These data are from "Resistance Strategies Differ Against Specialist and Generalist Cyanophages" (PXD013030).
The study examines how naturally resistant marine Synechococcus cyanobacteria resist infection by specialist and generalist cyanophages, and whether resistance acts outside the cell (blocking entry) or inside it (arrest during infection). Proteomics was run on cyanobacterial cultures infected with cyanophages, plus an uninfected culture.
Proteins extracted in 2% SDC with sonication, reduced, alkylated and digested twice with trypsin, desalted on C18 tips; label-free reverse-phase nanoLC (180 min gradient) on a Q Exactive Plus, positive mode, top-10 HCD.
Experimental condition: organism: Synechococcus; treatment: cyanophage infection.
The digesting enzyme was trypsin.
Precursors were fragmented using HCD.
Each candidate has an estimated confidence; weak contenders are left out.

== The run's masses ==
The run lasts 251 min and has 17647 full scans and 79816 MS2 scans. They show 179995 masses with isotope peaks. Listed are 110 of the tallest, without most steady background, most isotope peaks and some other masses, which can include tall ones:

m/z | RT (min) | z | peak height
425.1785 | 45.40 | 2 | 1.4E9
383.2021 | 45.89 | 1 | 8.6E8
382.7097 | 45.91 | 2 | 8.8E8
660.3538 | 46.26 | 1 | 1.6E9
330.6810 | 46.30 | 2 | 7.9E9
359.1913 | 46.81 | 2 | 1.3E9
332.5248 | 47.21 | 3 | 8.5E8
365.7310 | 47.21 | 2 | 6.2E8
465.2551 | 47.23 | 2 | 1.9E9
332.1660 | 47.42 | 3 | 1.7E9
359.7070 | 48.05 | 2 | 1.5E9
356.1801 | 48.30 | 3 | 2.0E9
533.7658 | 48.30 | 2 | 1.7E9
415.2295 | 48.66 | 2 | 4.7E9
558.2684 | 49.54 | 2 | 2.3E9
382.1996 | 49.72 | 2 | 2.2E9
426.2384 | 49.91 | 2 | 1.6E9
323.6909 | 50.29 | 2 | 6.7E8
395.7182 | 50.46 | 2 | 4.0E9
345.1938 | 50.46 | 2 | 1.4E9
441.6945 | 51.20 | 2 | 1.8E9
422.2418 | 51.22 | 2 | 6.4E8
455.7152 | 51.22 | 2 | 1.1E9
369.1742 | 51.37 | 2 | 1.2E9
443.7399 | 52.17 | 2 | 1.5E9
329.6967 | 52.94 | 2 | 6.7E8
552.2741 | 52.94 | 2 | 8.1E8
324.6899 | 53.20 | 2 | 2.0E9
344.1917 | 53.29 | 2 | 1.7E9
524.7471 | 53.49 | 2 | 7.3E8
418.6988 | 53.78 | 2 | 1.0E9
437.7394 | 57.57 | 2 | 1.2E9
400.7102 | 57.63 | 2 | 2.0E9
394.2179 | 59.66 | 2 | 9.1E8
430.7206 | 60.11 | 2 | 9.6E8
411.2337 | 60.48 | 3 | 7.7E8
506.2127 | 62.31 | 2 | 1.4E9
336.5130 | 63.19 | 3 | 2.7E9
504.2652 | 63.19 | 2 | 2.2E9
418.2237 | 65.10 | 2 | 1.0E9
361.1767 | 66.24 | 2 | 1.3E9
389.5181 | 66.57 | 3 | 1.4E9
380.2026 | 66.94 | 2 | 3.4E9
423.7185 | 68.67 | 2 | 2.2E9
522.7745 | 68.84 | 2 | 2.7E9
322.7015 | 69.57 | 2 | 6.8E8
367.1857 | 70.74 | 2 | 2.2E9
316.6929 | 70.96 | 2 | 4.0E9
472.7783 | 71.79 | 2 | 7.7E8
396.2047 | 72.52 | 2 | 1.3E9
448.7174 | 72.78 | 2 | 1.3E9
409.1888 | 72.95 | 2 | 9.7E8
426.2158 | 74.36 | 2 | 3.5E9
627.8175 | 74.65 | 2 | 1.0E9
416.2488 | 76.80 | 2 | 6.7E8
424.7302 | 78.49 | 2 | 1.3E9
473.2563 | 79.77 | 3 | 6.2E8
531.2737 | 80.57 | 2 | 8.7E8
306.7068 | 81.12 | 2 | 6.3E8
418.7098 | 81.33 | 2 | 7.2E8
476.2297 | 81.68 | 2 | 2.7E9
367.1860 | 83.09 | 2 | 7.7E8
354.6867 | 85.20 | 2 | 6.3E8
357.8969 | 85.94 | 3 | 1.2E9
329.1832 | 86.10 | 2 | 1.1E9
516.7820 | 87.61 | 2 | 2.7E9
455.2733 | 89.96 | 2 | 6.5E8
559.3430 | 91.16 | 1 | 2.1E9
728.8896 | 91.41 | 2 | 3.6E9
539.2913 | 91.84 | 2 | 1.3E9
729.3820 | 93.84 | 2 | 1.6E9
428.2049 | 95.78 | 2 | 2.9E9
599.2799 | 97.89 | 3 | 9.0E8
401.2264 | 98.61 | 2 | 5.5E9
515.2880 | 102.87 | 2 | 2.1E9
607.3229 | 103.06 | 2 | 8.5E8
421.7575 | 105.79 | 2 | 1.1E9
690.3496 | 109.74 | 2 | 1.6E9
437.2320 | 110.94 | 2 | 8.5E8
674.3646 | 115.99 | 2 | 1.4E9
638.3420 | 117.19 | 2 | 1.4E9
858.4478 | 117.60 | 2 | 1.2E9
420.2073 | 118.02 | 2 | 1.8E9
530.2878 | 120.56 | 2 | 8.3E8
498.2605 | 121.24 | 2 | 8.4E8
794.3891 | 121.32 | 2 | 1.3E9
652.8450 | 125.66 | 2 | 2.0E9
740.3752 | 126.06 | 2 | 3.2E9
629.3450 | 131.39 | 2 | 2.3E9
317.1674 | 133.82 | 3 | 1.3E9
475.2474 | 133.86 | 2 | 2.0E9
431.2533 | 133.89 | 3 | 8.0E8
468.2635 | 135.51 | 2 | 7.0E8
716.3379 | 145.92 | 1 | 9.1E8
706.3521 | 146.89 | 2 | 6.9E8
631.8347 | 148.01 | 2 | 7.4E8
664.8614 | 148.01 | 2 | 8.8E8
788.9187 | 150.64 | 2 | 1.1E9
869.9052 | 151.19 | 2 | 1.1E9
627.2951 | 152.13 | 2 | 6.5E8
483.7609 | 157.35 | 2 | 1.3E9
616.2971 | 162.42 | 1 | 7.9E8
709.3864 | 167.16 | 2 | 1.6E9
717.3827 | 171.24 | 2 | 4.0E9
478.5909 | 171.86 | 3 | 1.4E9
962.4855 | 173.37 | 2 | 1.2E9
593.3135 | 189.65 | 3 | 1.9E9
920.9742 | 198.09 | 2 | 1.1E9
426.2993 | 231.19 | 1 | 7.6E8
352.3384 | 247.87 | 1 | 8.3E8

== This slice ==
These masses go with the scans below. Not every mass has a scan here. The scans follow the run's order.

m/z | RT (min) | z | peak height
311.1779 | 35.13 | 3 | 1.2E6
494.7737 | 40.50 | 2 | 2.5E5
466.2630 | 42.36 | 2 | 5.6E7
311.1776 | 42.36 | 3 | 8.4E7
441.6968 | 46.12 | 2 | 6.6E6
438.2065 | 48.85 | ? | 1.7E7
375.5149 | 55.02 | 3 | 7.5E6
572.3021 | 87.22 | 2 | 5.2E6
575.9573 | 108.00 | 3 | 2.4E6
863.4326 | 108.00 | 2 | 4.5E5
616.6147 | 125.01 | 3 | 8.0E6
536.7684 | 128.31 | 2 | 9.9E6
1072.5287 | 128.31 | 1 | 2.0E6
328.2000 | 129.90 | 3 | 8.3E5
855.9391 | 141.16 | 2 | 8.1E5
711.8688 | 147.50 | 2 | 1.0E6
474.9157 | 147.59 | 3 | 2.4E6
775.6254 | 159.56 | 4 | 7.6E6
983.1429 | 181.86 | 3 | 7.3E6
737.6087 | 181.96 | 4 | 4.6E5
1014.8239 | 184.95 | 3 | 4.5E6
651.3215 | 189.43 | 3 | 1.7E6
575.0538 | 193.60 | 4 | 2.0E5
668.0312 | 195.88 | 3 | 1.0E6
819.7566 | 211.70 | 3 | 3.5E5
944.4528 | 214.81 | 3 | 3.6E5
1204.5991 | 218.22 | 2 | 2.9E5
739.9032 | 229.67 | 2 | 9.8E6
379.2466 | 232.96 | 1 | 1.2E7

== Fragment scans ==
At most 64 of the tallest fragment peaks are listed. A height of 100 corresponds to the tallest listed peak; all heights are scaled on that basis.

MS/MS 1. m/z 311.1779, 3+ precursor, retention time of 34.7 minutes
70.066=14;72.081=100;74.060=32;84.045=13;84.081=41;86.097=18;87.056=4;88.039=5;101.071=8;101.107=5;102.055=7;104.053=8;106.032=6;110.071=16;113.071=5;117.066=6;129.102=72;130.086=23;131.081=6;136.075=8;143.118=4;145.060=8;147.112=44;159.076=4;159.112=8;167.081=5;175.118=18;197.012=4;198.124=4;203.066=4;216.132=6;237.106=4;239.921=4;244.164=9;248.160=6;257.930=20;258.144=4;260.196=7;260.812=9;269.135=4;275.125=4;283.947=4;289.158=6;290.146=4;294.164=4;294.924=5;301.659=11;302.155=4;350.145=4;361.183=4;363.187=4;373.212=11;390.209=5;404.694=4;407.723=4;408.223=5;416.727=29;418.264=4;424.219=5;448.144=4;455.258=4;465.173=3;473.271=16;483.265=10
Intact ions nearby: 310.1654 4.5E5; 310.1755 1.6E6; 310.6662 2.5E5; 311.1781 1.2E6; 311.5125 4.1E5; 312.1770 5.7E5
Matched peaks: y1 147.112, y1 2+ 74.060, y4 473.271, y7 2+ 373.212, y8 2+ 416.727, y1-H2O 129.102, y1-NH3 130.086, y2-NH3 258.144, y4-H2O 455.258, y8-H2O 2+ 407.723, a2 159.112, a3 216.132, internal SG-CO 117.066, internal SG 145.060, imm. P 70.066, imm. V 72.081, imm. Q-NH3 84.045, imm. K-NH3 84.081, imm. Q 101.071, imm. K 101.107
Candidate: VSGSKPTQK 99%

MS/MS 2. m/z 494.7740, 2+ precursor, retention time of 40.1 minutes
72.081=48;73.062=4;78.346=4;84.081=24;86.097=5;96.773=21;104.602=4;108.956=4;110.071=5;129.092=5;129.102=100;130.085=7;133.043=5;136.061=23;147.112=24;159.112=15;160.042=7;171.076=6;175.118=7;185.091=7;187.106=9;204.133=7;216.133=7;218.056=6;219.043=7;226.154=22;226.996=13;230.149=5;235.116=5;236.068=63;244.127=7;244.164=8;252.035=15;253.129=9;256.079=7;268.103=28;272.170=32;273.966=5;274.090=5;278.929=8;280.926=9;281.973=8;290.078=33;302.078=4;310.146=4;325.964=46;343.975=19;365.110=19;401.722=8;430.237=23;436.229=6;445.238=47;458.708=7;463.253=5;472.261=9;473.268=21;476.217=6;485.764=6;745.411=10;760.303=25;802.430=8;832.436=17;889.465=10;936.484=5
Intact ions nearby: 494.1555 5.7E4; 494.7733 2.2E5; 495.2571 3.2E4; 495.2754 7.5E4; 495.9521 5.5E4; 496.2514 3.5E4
Relative to scan 1, this peptide measures about 57.02 Da heavier. The peaks in common include that scan's y1 and y4. Shifted by that mass, divided by the ion's charge: that scan's y7 2+ to 401.722, y8 2+ to 445.238.
Matched peaks: y1 147.112, y4 473.268, y6 745.411, y7 802.430, y7 2+ 401.722, y8 889.465, y8 2+ 445.238, b2 187.106, b3 244.127, y1-H2O 129.102, y1-NH3 130.085, y8-H2O 2+ 436.229, a2 159.112, a3 216.133, parent-H2O 2+ 485.764, imm. V 72.081, imm. K-NH3 84.081
Candidate: VSGSK[+57.0215]PTQK 65%

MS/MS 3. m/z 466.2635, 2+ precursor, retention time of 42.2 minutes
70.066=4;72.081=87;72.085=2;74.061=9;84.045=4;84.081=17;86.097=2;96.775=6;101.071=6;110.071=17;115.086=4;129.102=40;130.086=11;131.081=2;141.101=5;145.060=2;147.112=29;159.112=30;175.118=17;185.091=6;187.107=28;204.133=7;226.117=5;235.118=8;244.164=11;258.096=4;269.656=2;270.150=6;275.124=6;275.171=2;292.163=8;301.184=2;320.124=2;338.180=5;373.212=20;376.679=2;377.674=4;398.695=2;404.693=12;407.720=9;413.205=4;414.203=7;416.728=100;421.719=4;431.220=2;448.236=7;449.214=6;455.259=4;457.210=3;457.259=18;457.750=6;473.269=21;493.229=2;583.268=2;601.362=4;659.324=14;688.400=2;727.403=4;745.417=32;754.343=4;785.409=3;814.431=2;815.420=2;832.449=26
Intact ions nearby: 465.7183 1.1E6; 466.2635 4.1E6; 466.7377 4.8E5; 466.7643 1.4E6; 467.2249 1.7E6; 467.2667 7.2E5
The same neutral mass as scan 1, in a different charge state, but 8 min later. The peaks in common include that scan's y1, y4, y7 2+ and y8 2+.
Matched peaks: y1 147.112, y2 275.171, y4 473.269, y5 601.362, y5 2+ 301.184, y6 688.400, y7 745.417, y7 2+ 373.212, y8 832.449, y8 2+ 416.728, b2 187.107, b8 785.409, y1-H2O 129.102, y1-NH3 130.086, y4-H2O 455.259, y7-H2O 727.403, y8-H2O 814.431, y8-NH3 815.420, y8-H2O 2+ 407.720, b3-H2O 226.117, a2 159.112, parent-H2O 2+ 457.259, parent-NH3 2+ 457.750, internal SG 145.060, imm. P 70.066, imm. V 72.081, imm. T 74.061, imm. Q-NH3 84.045, imm. K-NH3 84.081, imm. Q 101.071
Candidate: VSGSKPTQK 99%

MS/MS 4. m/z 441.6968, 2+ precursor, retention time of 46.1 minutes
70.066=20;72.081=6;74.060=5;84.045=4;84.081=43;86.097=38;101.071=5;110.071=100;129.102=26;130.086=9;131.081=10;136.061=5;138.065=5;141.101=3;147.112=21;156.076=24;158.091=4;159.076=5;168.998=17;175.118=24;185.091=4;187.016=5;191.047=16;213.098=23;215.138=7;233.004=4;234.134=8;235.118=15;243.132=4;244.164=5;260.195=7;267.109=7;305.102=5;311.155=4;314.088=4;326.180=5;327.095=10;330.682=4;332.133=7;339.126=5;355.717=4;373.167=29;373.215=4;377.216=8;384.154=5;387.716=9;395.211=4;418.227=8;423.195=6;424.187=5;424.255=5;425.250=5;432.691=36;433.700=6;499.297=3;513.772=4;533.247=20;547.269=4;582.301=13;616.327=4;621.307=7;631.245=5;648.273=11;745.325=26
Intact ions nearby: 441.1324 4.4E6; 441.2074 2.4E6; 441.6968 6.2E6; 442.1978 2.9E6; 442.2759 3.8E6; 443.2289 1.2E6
Matched peaks: y1 175.118, y3 373.215, y4 533.247, y5 648.273, y6 745.325, y6 2+ 373.167, b2 235.118, y1-NH3 158.091, y5-NH3 631.245, b3-H2O 332.133, parent-H2O 2+ 432.691, imm. P 70.066, imm. T 74.060, imm. H 110.071
Candidate: HPDC[+57.0215]PTR 99%

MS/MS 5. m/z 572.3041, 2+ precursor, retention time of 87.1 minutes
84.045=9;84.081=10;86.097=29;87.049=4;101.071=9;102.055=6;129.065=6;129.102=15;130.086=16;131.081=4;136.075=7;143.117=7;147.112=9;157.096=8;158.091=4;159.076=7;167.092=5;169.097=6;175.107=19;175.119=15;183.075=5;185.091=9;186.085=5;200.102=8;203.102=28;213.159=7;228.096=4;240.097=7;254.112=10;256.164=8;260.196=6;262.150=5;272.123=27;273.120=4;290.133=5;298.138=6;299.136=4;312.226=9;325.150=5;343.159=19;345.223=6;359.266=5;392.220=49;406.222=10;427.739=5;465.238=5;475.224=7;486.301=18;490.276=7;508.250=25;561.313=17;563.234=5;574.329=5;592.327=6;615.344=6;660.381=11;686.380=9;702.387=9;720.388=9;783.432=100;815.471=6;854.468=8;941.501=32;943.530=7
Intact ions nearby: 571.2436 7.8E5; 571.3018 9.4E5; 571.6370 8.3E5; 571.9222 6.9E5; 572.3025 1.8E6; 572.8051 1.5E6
Matched peaks: y1 175.119, y4 486.301, y5 615.344, y6 686.380, y7 783.432, y7 2+ 392.220, y8 854.468, y8 2+ 427.739, y9 941.501, b2 203.102, b3 290.133, y1-NH3 158.091, b2-H2O 185.091, b3-H2O 272.123, b4-H2O 343.159, a2 175.107, internal SA-CO 131.081, internal SA 159.076, internal AP 169.097, internal PAE 298.138, imm. E-H2O 84.045, imm. L/I 86.097, imm. E 102.055
Candidate: TTSAPAEPTLR 99%

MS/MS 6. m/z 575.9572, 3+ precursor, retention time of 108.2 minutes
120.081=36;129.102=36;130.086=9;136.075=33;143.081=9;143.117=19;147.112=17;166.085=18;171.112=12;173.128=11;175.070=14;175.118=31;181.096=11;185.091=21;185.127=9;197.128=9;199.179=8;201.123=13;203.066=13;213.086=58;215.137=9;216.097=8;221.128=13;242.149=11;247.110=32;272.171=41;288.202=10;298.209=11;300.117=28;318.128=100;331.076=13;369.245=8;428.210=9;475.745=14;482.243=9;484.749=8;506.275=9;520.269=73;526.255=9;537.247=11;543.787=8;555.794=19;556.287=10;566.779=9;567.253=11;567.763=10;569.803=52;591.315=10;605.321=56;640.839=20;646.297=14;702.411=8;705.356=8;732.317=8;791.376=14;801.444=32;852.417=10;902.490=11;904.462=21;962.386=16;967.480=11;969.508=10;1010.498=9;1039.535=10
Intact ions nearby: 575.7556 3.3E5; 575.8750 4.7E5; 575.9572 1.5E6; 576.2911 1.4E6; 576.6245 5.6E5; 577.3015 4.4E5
Matched peaks: y3 318.128, b7 2+ 428.210, b8 2+ 484.749, b9 1039.535, b9 2+ 520.269, b10 2+ 569.803, b11 2+ 605.321, b12 2+ 640.839, y2-H2O 203.066, y3-H2O 300.117, b2-H2O 2+ 120.081, b8-H2O 2+ 475.745, internal AVA 242.149
Candidate: KQTC[+57.0215]HISIAVAAQPDS 90%

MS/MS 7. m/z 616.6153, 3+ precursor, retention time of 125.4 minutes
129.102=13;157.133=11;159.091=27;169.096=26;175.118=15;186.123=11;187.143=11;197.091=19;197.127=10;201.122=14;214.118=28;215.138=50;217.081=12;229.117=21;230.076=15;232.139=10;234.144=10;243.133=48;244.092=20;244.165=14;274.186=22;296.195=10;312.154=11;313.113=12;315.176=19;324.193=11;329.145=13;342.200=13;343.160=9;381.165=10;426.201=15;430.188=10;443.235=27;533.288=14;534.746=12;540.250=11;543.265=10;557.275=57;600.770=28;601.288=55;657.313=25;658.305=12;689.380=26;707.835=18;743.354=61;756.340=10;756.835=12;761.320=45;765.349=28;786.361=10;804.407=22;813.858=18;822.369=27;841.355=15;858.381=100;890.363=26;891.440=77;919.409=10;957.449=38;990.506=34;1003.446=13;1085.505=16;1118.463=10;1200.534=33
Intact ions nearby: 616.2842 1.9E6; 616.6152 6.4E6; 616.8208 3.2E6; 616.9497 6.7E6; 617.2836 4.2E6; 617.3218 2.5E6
Matched peaks: nothing assigned
Candidate: unassigned

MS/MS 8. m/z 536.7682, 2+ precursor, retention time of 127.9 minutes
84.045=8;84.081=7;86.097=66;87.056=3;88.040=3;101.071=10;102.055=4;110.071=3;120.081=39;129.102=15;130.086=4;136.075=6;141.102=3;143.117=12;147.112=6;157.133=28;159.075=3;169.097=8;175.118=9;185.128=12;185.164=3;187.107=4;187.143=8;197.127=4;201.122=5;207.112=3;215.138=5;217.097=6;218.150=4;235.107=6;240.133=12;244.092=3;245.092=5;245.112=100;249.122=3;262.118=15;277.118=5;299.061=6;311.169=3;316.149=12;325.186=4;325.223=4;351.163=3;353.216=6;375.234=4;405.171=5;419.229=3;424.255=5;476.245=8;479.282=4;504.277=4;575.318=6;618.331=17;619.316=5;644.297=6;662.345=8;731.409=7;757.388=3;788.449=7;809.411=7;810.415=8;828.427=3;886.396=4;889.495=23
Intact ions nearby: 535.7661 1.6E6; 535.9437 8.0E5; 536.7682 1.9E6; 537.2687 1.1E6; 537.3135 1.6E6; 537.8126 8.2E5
Matched peaks: y2 245.112, y3 316.149, b2 277.118, b3 405.171, b6 644.297, b7 757.388, b8 828.427, b8-H2O 810.415, a2 249.122, internal PA-CO 141.102, internal AI-CO 157.133, internal PA 169.097, internal AI 185.128, internal PAA 240.133, internal PAAI 353.216, internal PAAIA 424.255, imm. E-H2O 84.045, imm. L/I 86.097, imm. Q 101.071, imm. E 102.055, imm. F 120.081
Candidate: FEQPAAIAPE 95%

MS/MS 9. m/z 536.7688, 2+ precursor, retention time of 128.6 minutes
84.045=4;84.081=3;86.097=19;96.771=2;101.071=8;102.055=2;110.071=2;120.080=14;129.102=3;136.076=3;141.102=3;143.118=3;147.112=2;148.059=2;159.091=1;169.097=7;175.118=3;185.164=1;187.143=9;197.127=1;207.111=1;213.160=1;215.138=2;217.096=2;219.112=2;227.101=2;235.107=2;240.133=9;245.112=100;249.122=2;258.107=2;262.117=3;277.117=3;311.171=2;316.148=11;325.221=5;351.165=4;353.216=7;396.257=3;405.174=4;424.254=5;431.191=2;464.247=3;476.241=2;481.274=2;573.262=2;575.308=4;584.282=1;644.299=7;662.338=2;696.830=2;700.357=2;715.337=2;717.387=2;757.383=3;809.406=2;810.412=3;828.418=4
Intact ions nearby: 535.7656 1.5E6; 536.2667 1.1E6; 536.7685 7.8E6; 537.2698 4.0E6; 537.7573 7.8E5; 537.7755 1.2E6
Same precursor as scan 8. Shared peaks include that scan's b2, b3, b6, b7, b8, y2 and y3.
Matched peaks: y1 148.059, y2 245.112, y3 316.148, b2 277.117, b3 405.174, b5 573.262, b6 644.299, b7 757.383, b8 828.418, y2-H2O 227.101, b8-H2O 810.412, a2 249.122, internal PA-CO 141.102, internal PA 169.097, internal PAA 240.133, internal EQ 258.107, internal PAAI 353.216, internal PAAIA 424.254, imm. E-H2O 84.045, imm. L/I 86.097, imm. Q 101.071, imm. E 102.055, imm. F 120.080
Candidate: FEQPAAIAPE 99%

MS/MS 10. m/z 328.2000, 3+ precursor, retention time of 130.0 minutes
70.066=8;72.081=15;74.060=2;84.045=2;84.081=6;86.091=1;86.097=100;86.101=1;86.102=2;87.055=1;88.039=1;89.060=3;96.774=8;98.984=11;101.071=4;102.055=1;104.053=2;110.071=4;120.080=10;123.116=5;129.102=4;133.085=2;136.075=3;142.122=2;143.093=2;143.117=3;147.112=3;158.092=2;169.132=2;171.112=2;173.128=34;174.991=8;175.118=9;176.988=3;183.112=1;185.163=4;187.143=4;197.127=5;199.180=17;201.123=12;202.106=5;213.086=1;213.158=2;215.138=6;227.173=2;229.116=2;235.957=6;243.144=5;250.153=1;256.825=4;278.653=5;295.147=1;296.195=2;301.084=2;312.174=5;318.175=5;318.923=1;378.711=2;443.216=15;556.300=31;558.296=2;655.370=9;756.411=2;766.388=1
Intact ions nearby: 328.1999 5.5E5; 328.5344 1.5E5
Matched peaks: y1 175.118, y2 312.174, y3 443.216, y4 556.300, y4 2+ 278.653, y5 655.370, y6 756.411, y6 2+ 378.711, b2 227.173, y1-NH3 158.092, y2-NH3 295.147, a2 199.180, internal TV-CO 173.128, internal TV-H2O 183.112, internal VL-CO 185.163, internal LT-CO 187.143, internal LT-H2O 197.127, internal TV 201.123, internal VL 213.158, internal LT 215.138, imm. V 72.081, imm. T 74.060, imm. L/I 86.097, imm. M 104.053, imm. H 110.071
Candidate: LLTVLMHR 99%

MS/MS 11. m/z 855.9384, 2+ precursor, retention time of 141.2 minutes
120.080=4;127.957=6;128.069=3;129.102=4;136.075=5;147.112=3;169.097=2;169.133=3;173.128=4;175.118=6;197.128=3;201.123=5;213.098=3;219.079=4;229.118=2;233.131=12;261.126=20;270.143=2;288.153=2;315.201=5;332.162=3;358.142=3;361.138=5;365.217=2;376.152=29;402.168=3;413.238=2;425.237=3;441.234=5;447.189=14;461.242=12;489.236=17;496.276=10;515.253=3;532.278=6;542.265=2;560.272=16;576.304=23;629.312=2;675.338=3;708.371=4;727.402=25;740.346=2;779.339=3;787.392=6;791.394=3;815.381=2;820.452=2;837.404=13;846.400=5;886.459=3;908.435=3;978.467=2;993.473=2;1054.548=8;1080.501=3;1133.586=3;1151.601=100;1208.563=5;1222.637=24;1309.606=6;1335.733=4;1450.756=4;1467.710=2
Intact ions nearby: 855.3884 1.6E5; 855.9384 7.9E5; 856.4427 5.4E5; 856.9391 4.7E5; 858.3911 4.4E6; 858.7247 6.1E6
Matched peaks: y1 147.112, y3 315.201, y8 787.392, y9 886.459, y11 1054.548, y12 1151.601, y12 2+ 576.304, y13 1222.637, y15 1450.756, b2 261.126, b3 376.152, b4 489.236, b5 560.272, y1-H2O 129.102, y2-NH3 201.123, y12-H2O 1133.586, b2-CH4SO 197.128, b3-H2O 358.142, b4-CH4SO 425.237, b5-CH4SO 496.276, b5-H2O 542.265, a2 233.131, a4 461.242, a5 532.278, internal AP 169.097, internal LD 229.118, internal PPAV 365.217, internal LDIA 413.238
Candidate: M[+15.9949]LDIAPPAVSANAEPAK 99%

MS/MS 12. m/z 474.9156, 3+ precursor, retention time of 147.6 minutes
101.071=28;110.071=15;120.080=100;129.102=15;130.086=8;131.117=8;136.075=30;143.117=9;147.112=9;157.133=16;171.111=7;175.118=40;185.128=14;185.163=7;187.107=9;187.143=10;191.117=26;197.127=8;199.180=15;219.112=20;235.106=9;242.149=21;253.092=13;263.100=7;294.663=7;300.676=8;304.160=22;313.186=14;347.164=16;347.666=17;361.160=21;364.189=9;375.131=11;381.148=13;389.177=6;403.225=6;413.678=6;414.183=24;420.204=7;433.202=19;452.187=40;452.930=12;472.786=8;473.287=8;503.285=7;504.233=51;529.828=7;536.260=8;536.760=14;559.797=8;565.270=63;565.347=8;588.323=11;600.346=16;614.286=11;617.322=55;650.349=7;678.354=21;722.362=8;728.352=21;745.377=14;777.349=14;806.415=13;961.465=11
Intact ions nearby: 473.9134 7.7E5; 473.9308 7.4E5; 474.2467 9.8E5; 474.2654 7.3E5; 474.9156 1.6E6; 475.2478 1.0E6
Matched peaks: y1 175.118, y2 304.160, y3 433.202, y5 617.322, y6 745.377, b2 253.092, b3 381.148, b4 452.187, b5 565.270, b6 678.354, b7 806.415, y6-NH3 728.352, y6-H2O 2+ 364.189, internal QAL 313.186, imm. Q 101.071, imm. H 110.071
Candidate: DHQALLQLAEER 99%

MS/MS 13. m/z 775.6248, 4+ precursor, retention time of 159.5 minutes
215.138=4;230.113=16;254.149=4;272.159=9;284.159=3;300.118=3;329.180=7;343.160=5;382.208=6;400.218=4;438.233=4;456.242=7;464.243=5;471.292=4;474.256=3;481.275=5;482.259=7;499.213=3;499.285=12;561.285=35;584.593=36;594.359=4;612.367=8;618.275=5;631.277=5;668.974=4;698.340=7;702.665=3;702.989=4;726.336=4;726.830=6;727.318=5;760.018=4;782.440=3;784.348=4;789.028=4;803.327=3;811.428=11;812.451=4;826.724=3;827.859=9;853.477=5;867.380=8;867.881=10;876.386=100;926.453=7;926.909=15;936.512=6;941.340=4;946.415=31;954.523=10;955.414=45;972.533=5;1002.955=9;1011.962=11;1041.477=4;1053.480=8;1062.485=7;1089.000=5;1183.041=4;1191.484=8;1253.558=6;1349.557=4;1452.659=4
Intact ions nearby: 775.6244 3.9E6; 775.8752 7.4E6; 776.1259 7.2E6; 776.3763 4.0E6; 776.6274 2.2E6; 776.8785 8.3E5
Matched peaks: nothing assigned
Candidate: not identified

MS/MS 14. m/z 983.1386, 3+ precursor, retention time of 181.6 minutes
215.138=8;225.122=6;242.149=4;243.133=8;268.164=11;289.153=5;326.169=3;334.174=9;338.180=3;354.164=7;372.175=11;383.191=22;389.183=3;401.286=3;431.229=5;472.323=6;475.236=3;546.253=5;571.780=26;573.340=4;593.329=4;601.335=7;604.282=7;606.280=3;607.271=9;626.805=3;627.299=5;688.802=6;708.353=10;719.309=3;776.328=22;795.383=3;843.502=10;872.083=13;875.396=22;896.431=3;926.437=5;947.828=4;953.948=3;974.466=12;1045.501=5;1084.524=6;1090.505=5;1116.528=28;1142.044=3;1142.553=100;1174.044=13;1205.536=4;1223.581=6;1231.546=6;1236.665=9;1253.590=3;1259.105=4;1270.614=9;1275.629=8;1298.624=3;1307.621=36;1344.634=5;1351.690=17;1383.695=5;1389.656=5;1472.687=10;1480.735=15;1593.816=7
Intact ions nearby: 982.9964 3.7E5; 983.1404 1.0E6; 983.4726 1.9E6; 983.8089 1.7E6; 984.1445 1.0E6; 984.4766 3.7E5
Matched peaks: y2 338.180, y3 475.236, y4 604.282, y5 719.309, y6 776.328, y7 875.396, y8 974.466, y9 1045.501, y10 1142.553, y10 2+ 571.780, y11 1270.614, y12 1383.695, y17 2+ 953.948, y20 2+ 1116.528, y21 2+ 1174.044, y22 2+ 1223.581, y23 2+ 1259.105, y24 2+ 1307.621, y24 3+ 872.083, y25 3+ 926.437, b3 334.174, b4 431.229, b6 601.335, y11-NH3 1253.590, y11-H2O 2+ 626.805, y11-NH3 2+ 627.299, y20-CH4SO 2+ 1084.524, y21-CH4SO 2+ 1142.044, y24-CH4SO 2+ 1275.629, b13-H2O 1298.624, a6 573.340, internal LQ 242.149, internal PAV 268.164, internal DPL 326.169, internal PAVD 383.191, internal M[+15.9949]LQ 389.183, internal PAVDPL 593.329
Candidate: GIYPAVDPLDSTSTM[+15.9949]LQPAVVGDEHYR 99%

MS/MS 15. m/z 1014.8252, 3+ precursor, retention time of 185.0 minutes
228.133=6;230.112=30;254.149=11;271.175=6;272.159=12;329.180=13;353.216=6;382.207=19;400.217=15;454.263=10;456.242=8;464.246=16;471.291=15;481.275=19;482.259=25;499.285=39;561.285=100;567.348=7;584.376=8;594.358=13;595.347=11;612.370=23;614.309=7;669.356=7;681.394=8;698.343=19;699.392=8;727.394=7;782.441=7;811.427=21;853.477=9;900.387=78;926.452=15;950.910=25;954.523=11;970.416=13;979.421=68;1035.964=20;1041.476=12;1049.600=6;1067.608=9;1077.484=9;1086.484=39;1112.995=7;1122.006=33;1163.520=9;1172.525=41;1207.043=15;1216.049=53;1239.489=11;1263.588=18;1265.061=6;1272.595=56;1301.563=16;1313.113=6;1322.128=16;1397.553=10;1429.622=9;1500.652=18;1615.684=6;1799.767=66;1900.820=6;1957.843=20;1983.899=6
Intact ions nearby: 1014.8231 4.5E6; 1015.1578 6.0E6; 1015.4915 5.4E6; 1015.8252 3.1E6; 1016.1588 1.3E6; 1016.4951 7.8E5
Matched peaks: y5 561.285, y6 698.343, y7 811.427, y8 926.452, y9 1041.476, y10 1172.525, y11 1301.563, y12 1429.622, y13 1500.652, y14 1615.684, y16 1799.767, y16 2+ 900.387, y17 1900.820, y17 2+ 950.910, y18 1957.843, y18 2+ 979.421, y19 2+ 1035.964, y20 2+ 1086.484, y21 2+ 1122.006, y23 2+ 1216.049, y24 2+ 1272.595, y25 2+ 1322.128, b3 272.159, b4 400.217, b5 499.285, b6 612.370, y18-H2O 2+ 970.416, y20-H2O 2+ 1077.484, y21-H2O 2+ 1112.995, y22-H2O 2+ 1163.520, y23-H2O 2+ 1207.043, y24-H2O 2+ 1263.588, y25-H2O 2+ 1313.113, b3-H2O 254.149, b4-H2O 382.207, b5-H2O 481.275, b5-NH3 482.259, b6-H2O 594.358, b6-NH3 595.347, b7-H2O 681.394, b8-H2O 782.441, b9-H2O 853.477, b10-H2O 954.523, b11-H2O 1067.608, a5 471.291, a6 584.376, internal QV 228.133, internal TQ 230.112, internal TQV 329.180
Candidate: GLTQVLSTATLGTPSDAQEMDDLHPSTEK 99%

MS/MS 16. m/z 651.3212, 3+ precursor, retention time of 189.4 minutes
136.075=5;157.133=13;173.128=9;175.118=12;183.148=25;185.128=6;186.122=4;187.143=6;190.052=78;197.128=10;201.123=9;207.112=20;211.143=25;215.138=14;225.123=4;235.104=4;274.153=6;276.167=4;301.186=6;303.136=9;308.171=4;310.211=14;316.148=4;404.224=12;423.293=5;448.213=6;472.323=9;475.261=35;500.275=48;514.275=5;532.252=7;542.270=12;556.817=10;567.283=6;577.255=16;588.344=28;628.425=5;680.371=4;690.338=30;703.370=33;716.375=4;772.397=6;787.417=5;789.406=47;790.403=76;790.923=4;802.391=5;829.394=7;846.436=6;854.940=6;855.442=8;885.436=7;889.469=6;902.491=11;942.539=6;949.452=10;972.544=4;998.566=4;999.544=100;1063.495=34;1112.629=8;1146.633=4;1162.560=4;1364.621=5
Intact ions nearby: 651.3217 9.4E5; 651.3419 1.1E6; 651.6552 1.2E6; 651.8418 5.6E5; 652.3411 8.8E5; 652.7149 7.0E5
Matched peaks: y1 175.118, y2 276.167, y3 404.224, y4 475.261, y5 588.344, y6 703.370, y7 790.403, y8 889.469, b2 235.104, b5 542.270, b7 802.391, b8 949.452, b9 1063.495, b9 2+ 532.252, b10 1162.560, b12 1364.621, y7-H2O 772.397, y10-NH3 2+ 567.283, a2 207.112, a5 514.275, internal GLH 308.171, internal SDL 316.148, imm. Y 136.075
Candidate: SFGLHPYFNVSDLAQTR 90%

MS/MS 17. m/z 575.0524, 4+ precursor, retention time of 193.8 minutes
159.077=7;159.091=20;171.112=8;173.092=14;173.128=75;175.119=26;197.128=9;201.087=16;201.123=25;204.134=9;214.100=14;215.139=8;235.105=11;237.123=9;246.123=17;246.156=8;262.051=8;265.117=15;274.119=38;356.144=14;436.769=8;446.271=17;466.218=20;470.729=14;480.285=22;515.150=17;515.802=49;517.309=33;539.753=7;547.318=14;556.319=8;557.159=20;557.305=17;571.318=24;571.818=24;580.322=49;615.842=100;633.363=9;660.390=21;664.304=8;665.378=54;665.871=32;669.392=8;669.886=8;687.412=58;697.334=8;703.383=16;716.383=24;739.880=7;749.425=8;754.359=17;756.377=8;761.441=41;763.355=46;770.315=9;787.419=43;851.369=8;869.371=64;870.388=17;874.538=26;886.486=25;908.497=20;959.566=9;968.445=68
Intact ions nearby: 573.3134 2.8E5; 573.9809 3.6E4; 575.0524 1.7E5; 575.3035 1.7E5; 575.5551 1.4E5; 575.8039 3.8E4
Matched peaks: y1 175.119, y2 246.156, y4 446.271, y5 517.309, y7 687.412, y8 2+ 436.769, y9 959.566, y9 2+ 480.285, y10 2+ 515.802, y11 2+ 580.322, y12 2+ 615.842, y13 2+ 665.378, b7 770.315, b8 869.371, b9 968.445, y11-H2O 2+ 571.318, y11-NH3 2+ 571.818, y17-H2O 2+ 886.486, b8-H2O 851.369, internal AS 159.077, internal VA 171.112, internal AT 173.092, internal TV-CO 173.128, internal AE 201.087, internal TV 201.123
Candidate: GDTPHFDVVVAEASK[+57.0215]GIATVAR 75%

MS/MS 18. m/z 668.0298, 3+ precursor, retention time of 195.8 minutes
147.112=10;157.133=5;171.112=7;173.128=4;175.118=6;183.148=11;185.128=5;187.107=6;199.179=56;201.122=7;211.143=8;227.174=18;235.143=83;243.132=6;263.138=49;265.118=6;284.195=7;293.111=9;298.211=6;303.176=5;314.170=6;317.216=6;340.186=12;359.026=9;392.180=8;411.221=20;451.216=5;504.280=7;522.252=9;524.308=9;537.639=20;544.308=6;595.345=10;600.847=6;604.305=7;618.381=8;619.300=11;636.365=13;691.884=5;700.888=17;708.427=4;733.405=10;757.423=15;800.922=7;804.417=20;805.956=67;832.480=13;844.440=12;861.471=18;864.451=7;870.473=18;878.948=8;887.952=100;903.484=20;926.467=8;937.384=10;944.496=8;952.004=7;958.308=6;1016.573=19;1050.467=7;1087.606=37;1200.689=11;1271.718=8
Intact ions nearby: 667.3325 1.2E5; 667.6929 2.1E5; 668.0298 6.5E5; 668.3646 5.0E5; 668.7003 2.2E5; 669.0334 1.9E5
Matched peaks: y1 147.112, y5 504.280, y6 619.300, y7 804.417, y8 903.484, y9 1016.573, y10 1087.606, y10 2+ 544.308, y11 1200.689, y11 2+ 600.847, y12 1271.718, y12 2+ 636.365, y13 2+ 700.888, y14 2+ 757.423, y15 2+ 805.956, y15 3+ 537.639, y16 2+ 870.473, y17 2+ 952.004, b2 263.138, b3 392.180, y2-NH3 201.122, y4-NH3 2+ 187.107, y13-H2O 2+ 691.884, y16-H2O 2+ 861.471, a2 235.143, internal AI-CO 157.133, internal PL-CO 183.148, internal AI 185.128, internal PL 211.143, internal LE 243.132, internal YE-CO 265.118, internal ALV 284.195, internal YE 293.111, internal IAL 298.211, internal LEA 314.170, internal EPL 340.186, internal PLEA 411.221, internal PLEAI 524.308, internal PLEAIA 595.345
Candidate: VYEPLEAIALVK[+57.0215]DNATAK 90%

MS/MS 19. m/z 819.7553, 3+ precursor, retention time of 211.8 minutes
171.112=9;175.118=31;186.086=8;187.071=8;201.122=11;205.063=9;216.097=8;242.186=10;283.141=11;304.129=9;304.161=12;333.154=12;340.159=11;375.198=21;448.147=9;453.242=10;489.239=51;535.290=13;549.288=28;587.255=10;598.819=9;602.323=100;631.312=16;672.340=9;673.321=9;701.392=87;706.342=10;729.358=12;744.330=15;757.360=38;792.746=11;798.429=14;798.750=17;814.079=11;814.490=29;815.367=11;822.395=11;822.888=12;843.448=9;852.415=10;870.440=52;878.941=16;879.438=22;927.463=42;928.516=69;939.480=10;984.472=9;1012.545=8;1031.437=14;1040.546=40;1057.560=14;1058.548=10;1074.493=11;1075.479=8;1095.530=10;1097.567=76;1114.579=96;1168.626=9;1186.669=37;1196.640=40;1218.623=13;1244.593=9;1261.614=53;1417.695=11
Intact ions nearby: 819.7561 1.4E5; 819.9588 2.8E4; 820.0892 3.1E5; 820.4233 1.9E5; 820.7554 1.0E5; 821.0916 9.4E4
Matched peaks: y1 175.118, y2 304.161, y3 375.198, y4 489.239, y5 602.323, y6 701.392, y8 928.516, y9 1057.560, y10 1114.579, y11 1261.614, y11 2+ 631.312, y13 1417.695, b2 216.097, b5 587.255, b7 757.360, b8 870.440, b9 927.463, b10 1040.546, b11 1097.567, b11 2+ 549.288, b12 1196.640, b12 2+ 598.819, b13 2+ 672.340, b16 2+ 822.395, b17 2+ 878.941, y11-NH3 1244.593, parent-NH3 3+ 814.079, internal GL 171.112, internal NA 186.086, internal GE 187.071, internal M[+15.9949]G 205.063, internal GVM[+15.9949] 304.129, internal M[+15.9949]GEN 448.147, b17 2+ iso1 879.438
Candidate: SQSHFGLIGLGVM[+15.9949]GENLVLNAER 99%

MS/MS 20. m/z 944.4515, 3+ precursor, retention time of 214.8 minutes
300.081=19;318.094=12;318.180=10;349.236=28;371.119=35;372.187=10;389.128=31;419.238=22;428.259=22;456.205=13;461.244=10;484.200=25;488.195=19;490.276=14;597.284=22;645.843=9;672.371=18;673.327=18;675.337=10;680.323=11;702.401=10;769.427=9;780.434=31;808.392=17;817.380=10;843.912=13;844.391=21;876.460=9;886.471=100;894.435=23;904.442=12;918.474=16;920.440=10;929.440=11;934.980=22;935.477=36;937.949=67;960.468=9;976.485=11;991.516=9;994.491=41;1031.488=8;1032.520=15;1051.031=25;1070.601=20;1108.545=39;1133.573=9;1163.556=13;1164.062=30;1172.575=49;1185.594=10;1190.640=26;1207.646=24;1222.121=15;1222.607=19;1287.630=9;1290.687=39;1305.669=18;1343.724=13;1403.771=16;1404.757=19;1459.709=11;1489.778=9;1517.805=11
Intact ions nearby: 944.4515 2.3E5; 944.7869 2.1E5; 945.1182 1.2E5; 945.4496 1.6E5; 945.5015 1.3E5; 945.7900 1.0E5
Matched peaks: y3 419.238, y4 490.276, y9 991.516, y11 1185.594, y15 2+ 808.392, y16 2+ 843.912, y17 2+ 894.435, y18 2+ 937.949, y19 2+ 994.491, y20 2+ 1051.031, y21 2+ 1108.545, y22 2+ 1172.575, b3 318.094, b4 389.128, b5 488.195, y8-H2O 886.471, y18-NH3 2+ 929.440, y22-NH3 2+ 1164.062, b3-H2O 300.081, b4-H2O 371.119
Candidate: DDSAVQDLLSTATSNQGHSSDIVAPFR 99%

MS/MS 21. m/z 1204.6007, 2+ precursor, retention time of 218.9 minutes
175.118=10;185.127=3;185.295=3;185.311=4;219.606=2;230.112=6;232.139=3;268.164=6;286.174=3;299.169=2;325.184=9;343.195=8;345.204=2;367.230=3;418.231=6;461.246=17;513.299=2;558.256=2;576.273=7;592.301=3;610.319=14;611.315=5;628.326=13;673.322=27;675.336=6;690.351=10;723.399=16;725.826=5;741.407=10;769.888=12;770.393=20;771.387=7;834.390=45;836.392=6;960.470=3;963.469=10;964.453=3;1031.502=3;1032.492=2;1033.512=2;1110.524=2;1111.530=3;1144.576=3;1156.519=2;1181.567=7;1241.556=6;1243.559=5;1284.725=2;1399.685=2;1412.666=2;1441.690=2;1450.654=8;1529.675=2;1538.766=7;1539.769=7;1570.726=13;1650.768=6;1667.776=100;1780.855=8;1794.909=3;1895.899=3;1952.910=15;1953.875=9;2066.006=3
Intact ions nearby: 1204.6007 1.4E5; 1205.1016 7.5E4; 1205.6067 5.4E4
Matched peaks: y1 175.118, y7 690.351, y9 963.469, y10 1110.524, y11 1181.567, y14 1570.726, y15 1667.776, y15 2+ 834.390, y16 1780.855, y17 1895.899, y18 1952.910, y19 2066.006, y19 2+ 1033.512, b3 230.112, b4 343.195, b6 513.299, b7 628.326, b8 741.407, y7-NH3 673.322, y15-NH3 1650.768, b4-H2O 325.184, b7-H2O 610.319, b8-H2O 723.399, internal PPYEA 558.256, y10 iso1 1111.530
Candidate: AGTIIGDLPPYEAFC[+57.0215]IGGSNSIR 99%

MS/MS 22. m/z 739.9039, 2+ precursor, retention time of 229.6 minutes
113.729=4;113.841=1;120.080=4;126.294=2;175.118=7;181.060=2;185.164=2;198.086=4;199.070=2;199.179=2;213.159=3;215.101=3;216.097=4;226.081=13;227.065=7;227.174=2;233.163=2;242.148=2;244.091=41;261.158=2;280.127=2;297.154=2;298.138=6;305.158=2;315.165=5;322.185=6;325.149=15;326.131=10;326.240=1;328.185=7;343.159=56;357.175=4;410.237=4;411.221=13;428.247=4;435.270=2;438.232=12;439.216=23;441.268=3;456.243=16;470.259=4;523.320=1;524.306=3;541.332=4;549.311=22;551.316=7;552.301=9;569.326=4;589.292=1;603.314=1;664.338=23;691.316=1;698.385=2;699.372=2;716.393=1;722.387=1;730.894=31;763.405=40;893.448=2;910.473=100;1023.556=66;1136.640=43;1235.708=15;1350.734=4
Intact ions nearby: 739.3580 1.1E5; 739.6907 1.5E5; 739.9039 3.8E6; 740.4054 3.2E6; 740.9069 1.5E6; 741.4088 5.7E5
Matched peaks: y1 175.118, y2 322.185, y3 435.270, y4 549.311, y5 664.338, y6 763.405, y7 910.473, y8 1023.556, y9 1136.640, y10 1235.708, y11 1350.734, b2 244.091, b3 343.159, b4 456.243, b5 569.326, b6 716.393, y2-NH3 305.158, y7-NH3 893.448, b2-H2O 226.081, b2-NH3 227.065, b3-H2O 325.149, b3-NH3 326.131, b4-H2O 438.232, b4-NH3 439.216, b5-H2O 551.316, b5-NH3 552.301, b6-H2O 698.385, b6-NH3 699.372, a2 216.097, a3 315.165, a4 428.247, a5 541.332, parent-H2O 2+ 730.894, internal VL-CO 185.164, internal LL-CO 199.179, internal VL 213.159, internal DV 215.101, internal LL 227.174, internal LF-CO 233.163, internal LF 261.158, internal VLL 326.240, internal DVL 328.185, internal DVLL 441.268, imm. F 120.080
Candidate: QDVLLFVDNIFR 99%

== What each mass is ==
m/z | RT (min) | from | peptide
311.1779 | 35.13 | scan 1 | VSGSKPTQK
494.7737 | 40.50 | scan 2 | VSGSK[+57.0215]PTQK (uncertain)
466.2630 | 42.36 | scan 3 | VSGSKPTQK
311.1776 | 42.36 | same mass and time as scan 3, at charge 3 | VSGSKPTQK
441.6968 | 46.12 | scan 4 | HPDC[+57.0215]PTR
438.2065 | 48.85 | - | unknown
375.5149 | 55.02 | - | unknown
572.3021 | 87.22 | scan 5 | TTSAPAEPTLR
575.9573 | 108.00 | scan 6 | KQTC[+57.0215]HISIAVAAQPDS
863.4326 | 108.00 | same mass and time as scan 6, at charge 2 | KQTC[+57.0215]HISIAVAAQPDS
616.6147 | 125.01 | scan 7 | unknown
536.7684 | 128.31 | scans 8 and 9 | FEQPAAIAPE
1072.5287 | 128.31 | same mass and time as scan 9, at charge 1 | FEQPAAIAPE
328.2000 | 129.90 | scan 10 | LLTVLMHR
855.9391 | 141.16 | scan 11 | M[+15.9949]LDIAPPAVSANAEPAK
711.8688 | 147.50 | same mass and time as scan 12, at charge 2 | DHQALLQLAEER
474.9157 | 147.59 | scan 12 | DHQALLQLAEER
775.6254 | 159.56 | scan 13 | unknown
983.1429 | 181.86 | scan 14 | GIYPAVDPLDSTSTM[+15.9949]LQPAVVGDEHYR
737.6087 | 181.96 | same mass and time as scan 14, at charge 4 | GIYPAVDPLDSTSTM[+15.9949]LQPAVVGDEHYR
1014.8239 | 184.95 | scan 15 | GLTQVLSTATLGTPSDAQEMDDLHPSTEK
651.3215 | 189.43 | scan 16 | SFGLHPYFNVSDLAQTR
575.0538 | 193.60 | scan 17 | GDTPHFDVVVAEASK[+57.0215]GIATVAR (uncertain)
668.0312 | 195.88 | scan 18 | VYEPLEAIALVK[+57.0215]DNATAK
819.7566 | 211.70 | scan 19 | SQSHFGLIGLGVM[+15.9949]GENLVLNAER
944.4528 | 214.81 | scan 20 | DDSAVQDLLSTATSNQGHSSDIVAPFR
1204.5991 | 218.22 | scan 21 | AGTIIGDLPPYEAFC[+57.0215]IGGSNSIR
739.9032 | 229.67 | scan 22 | QDVLLFVDNIFR
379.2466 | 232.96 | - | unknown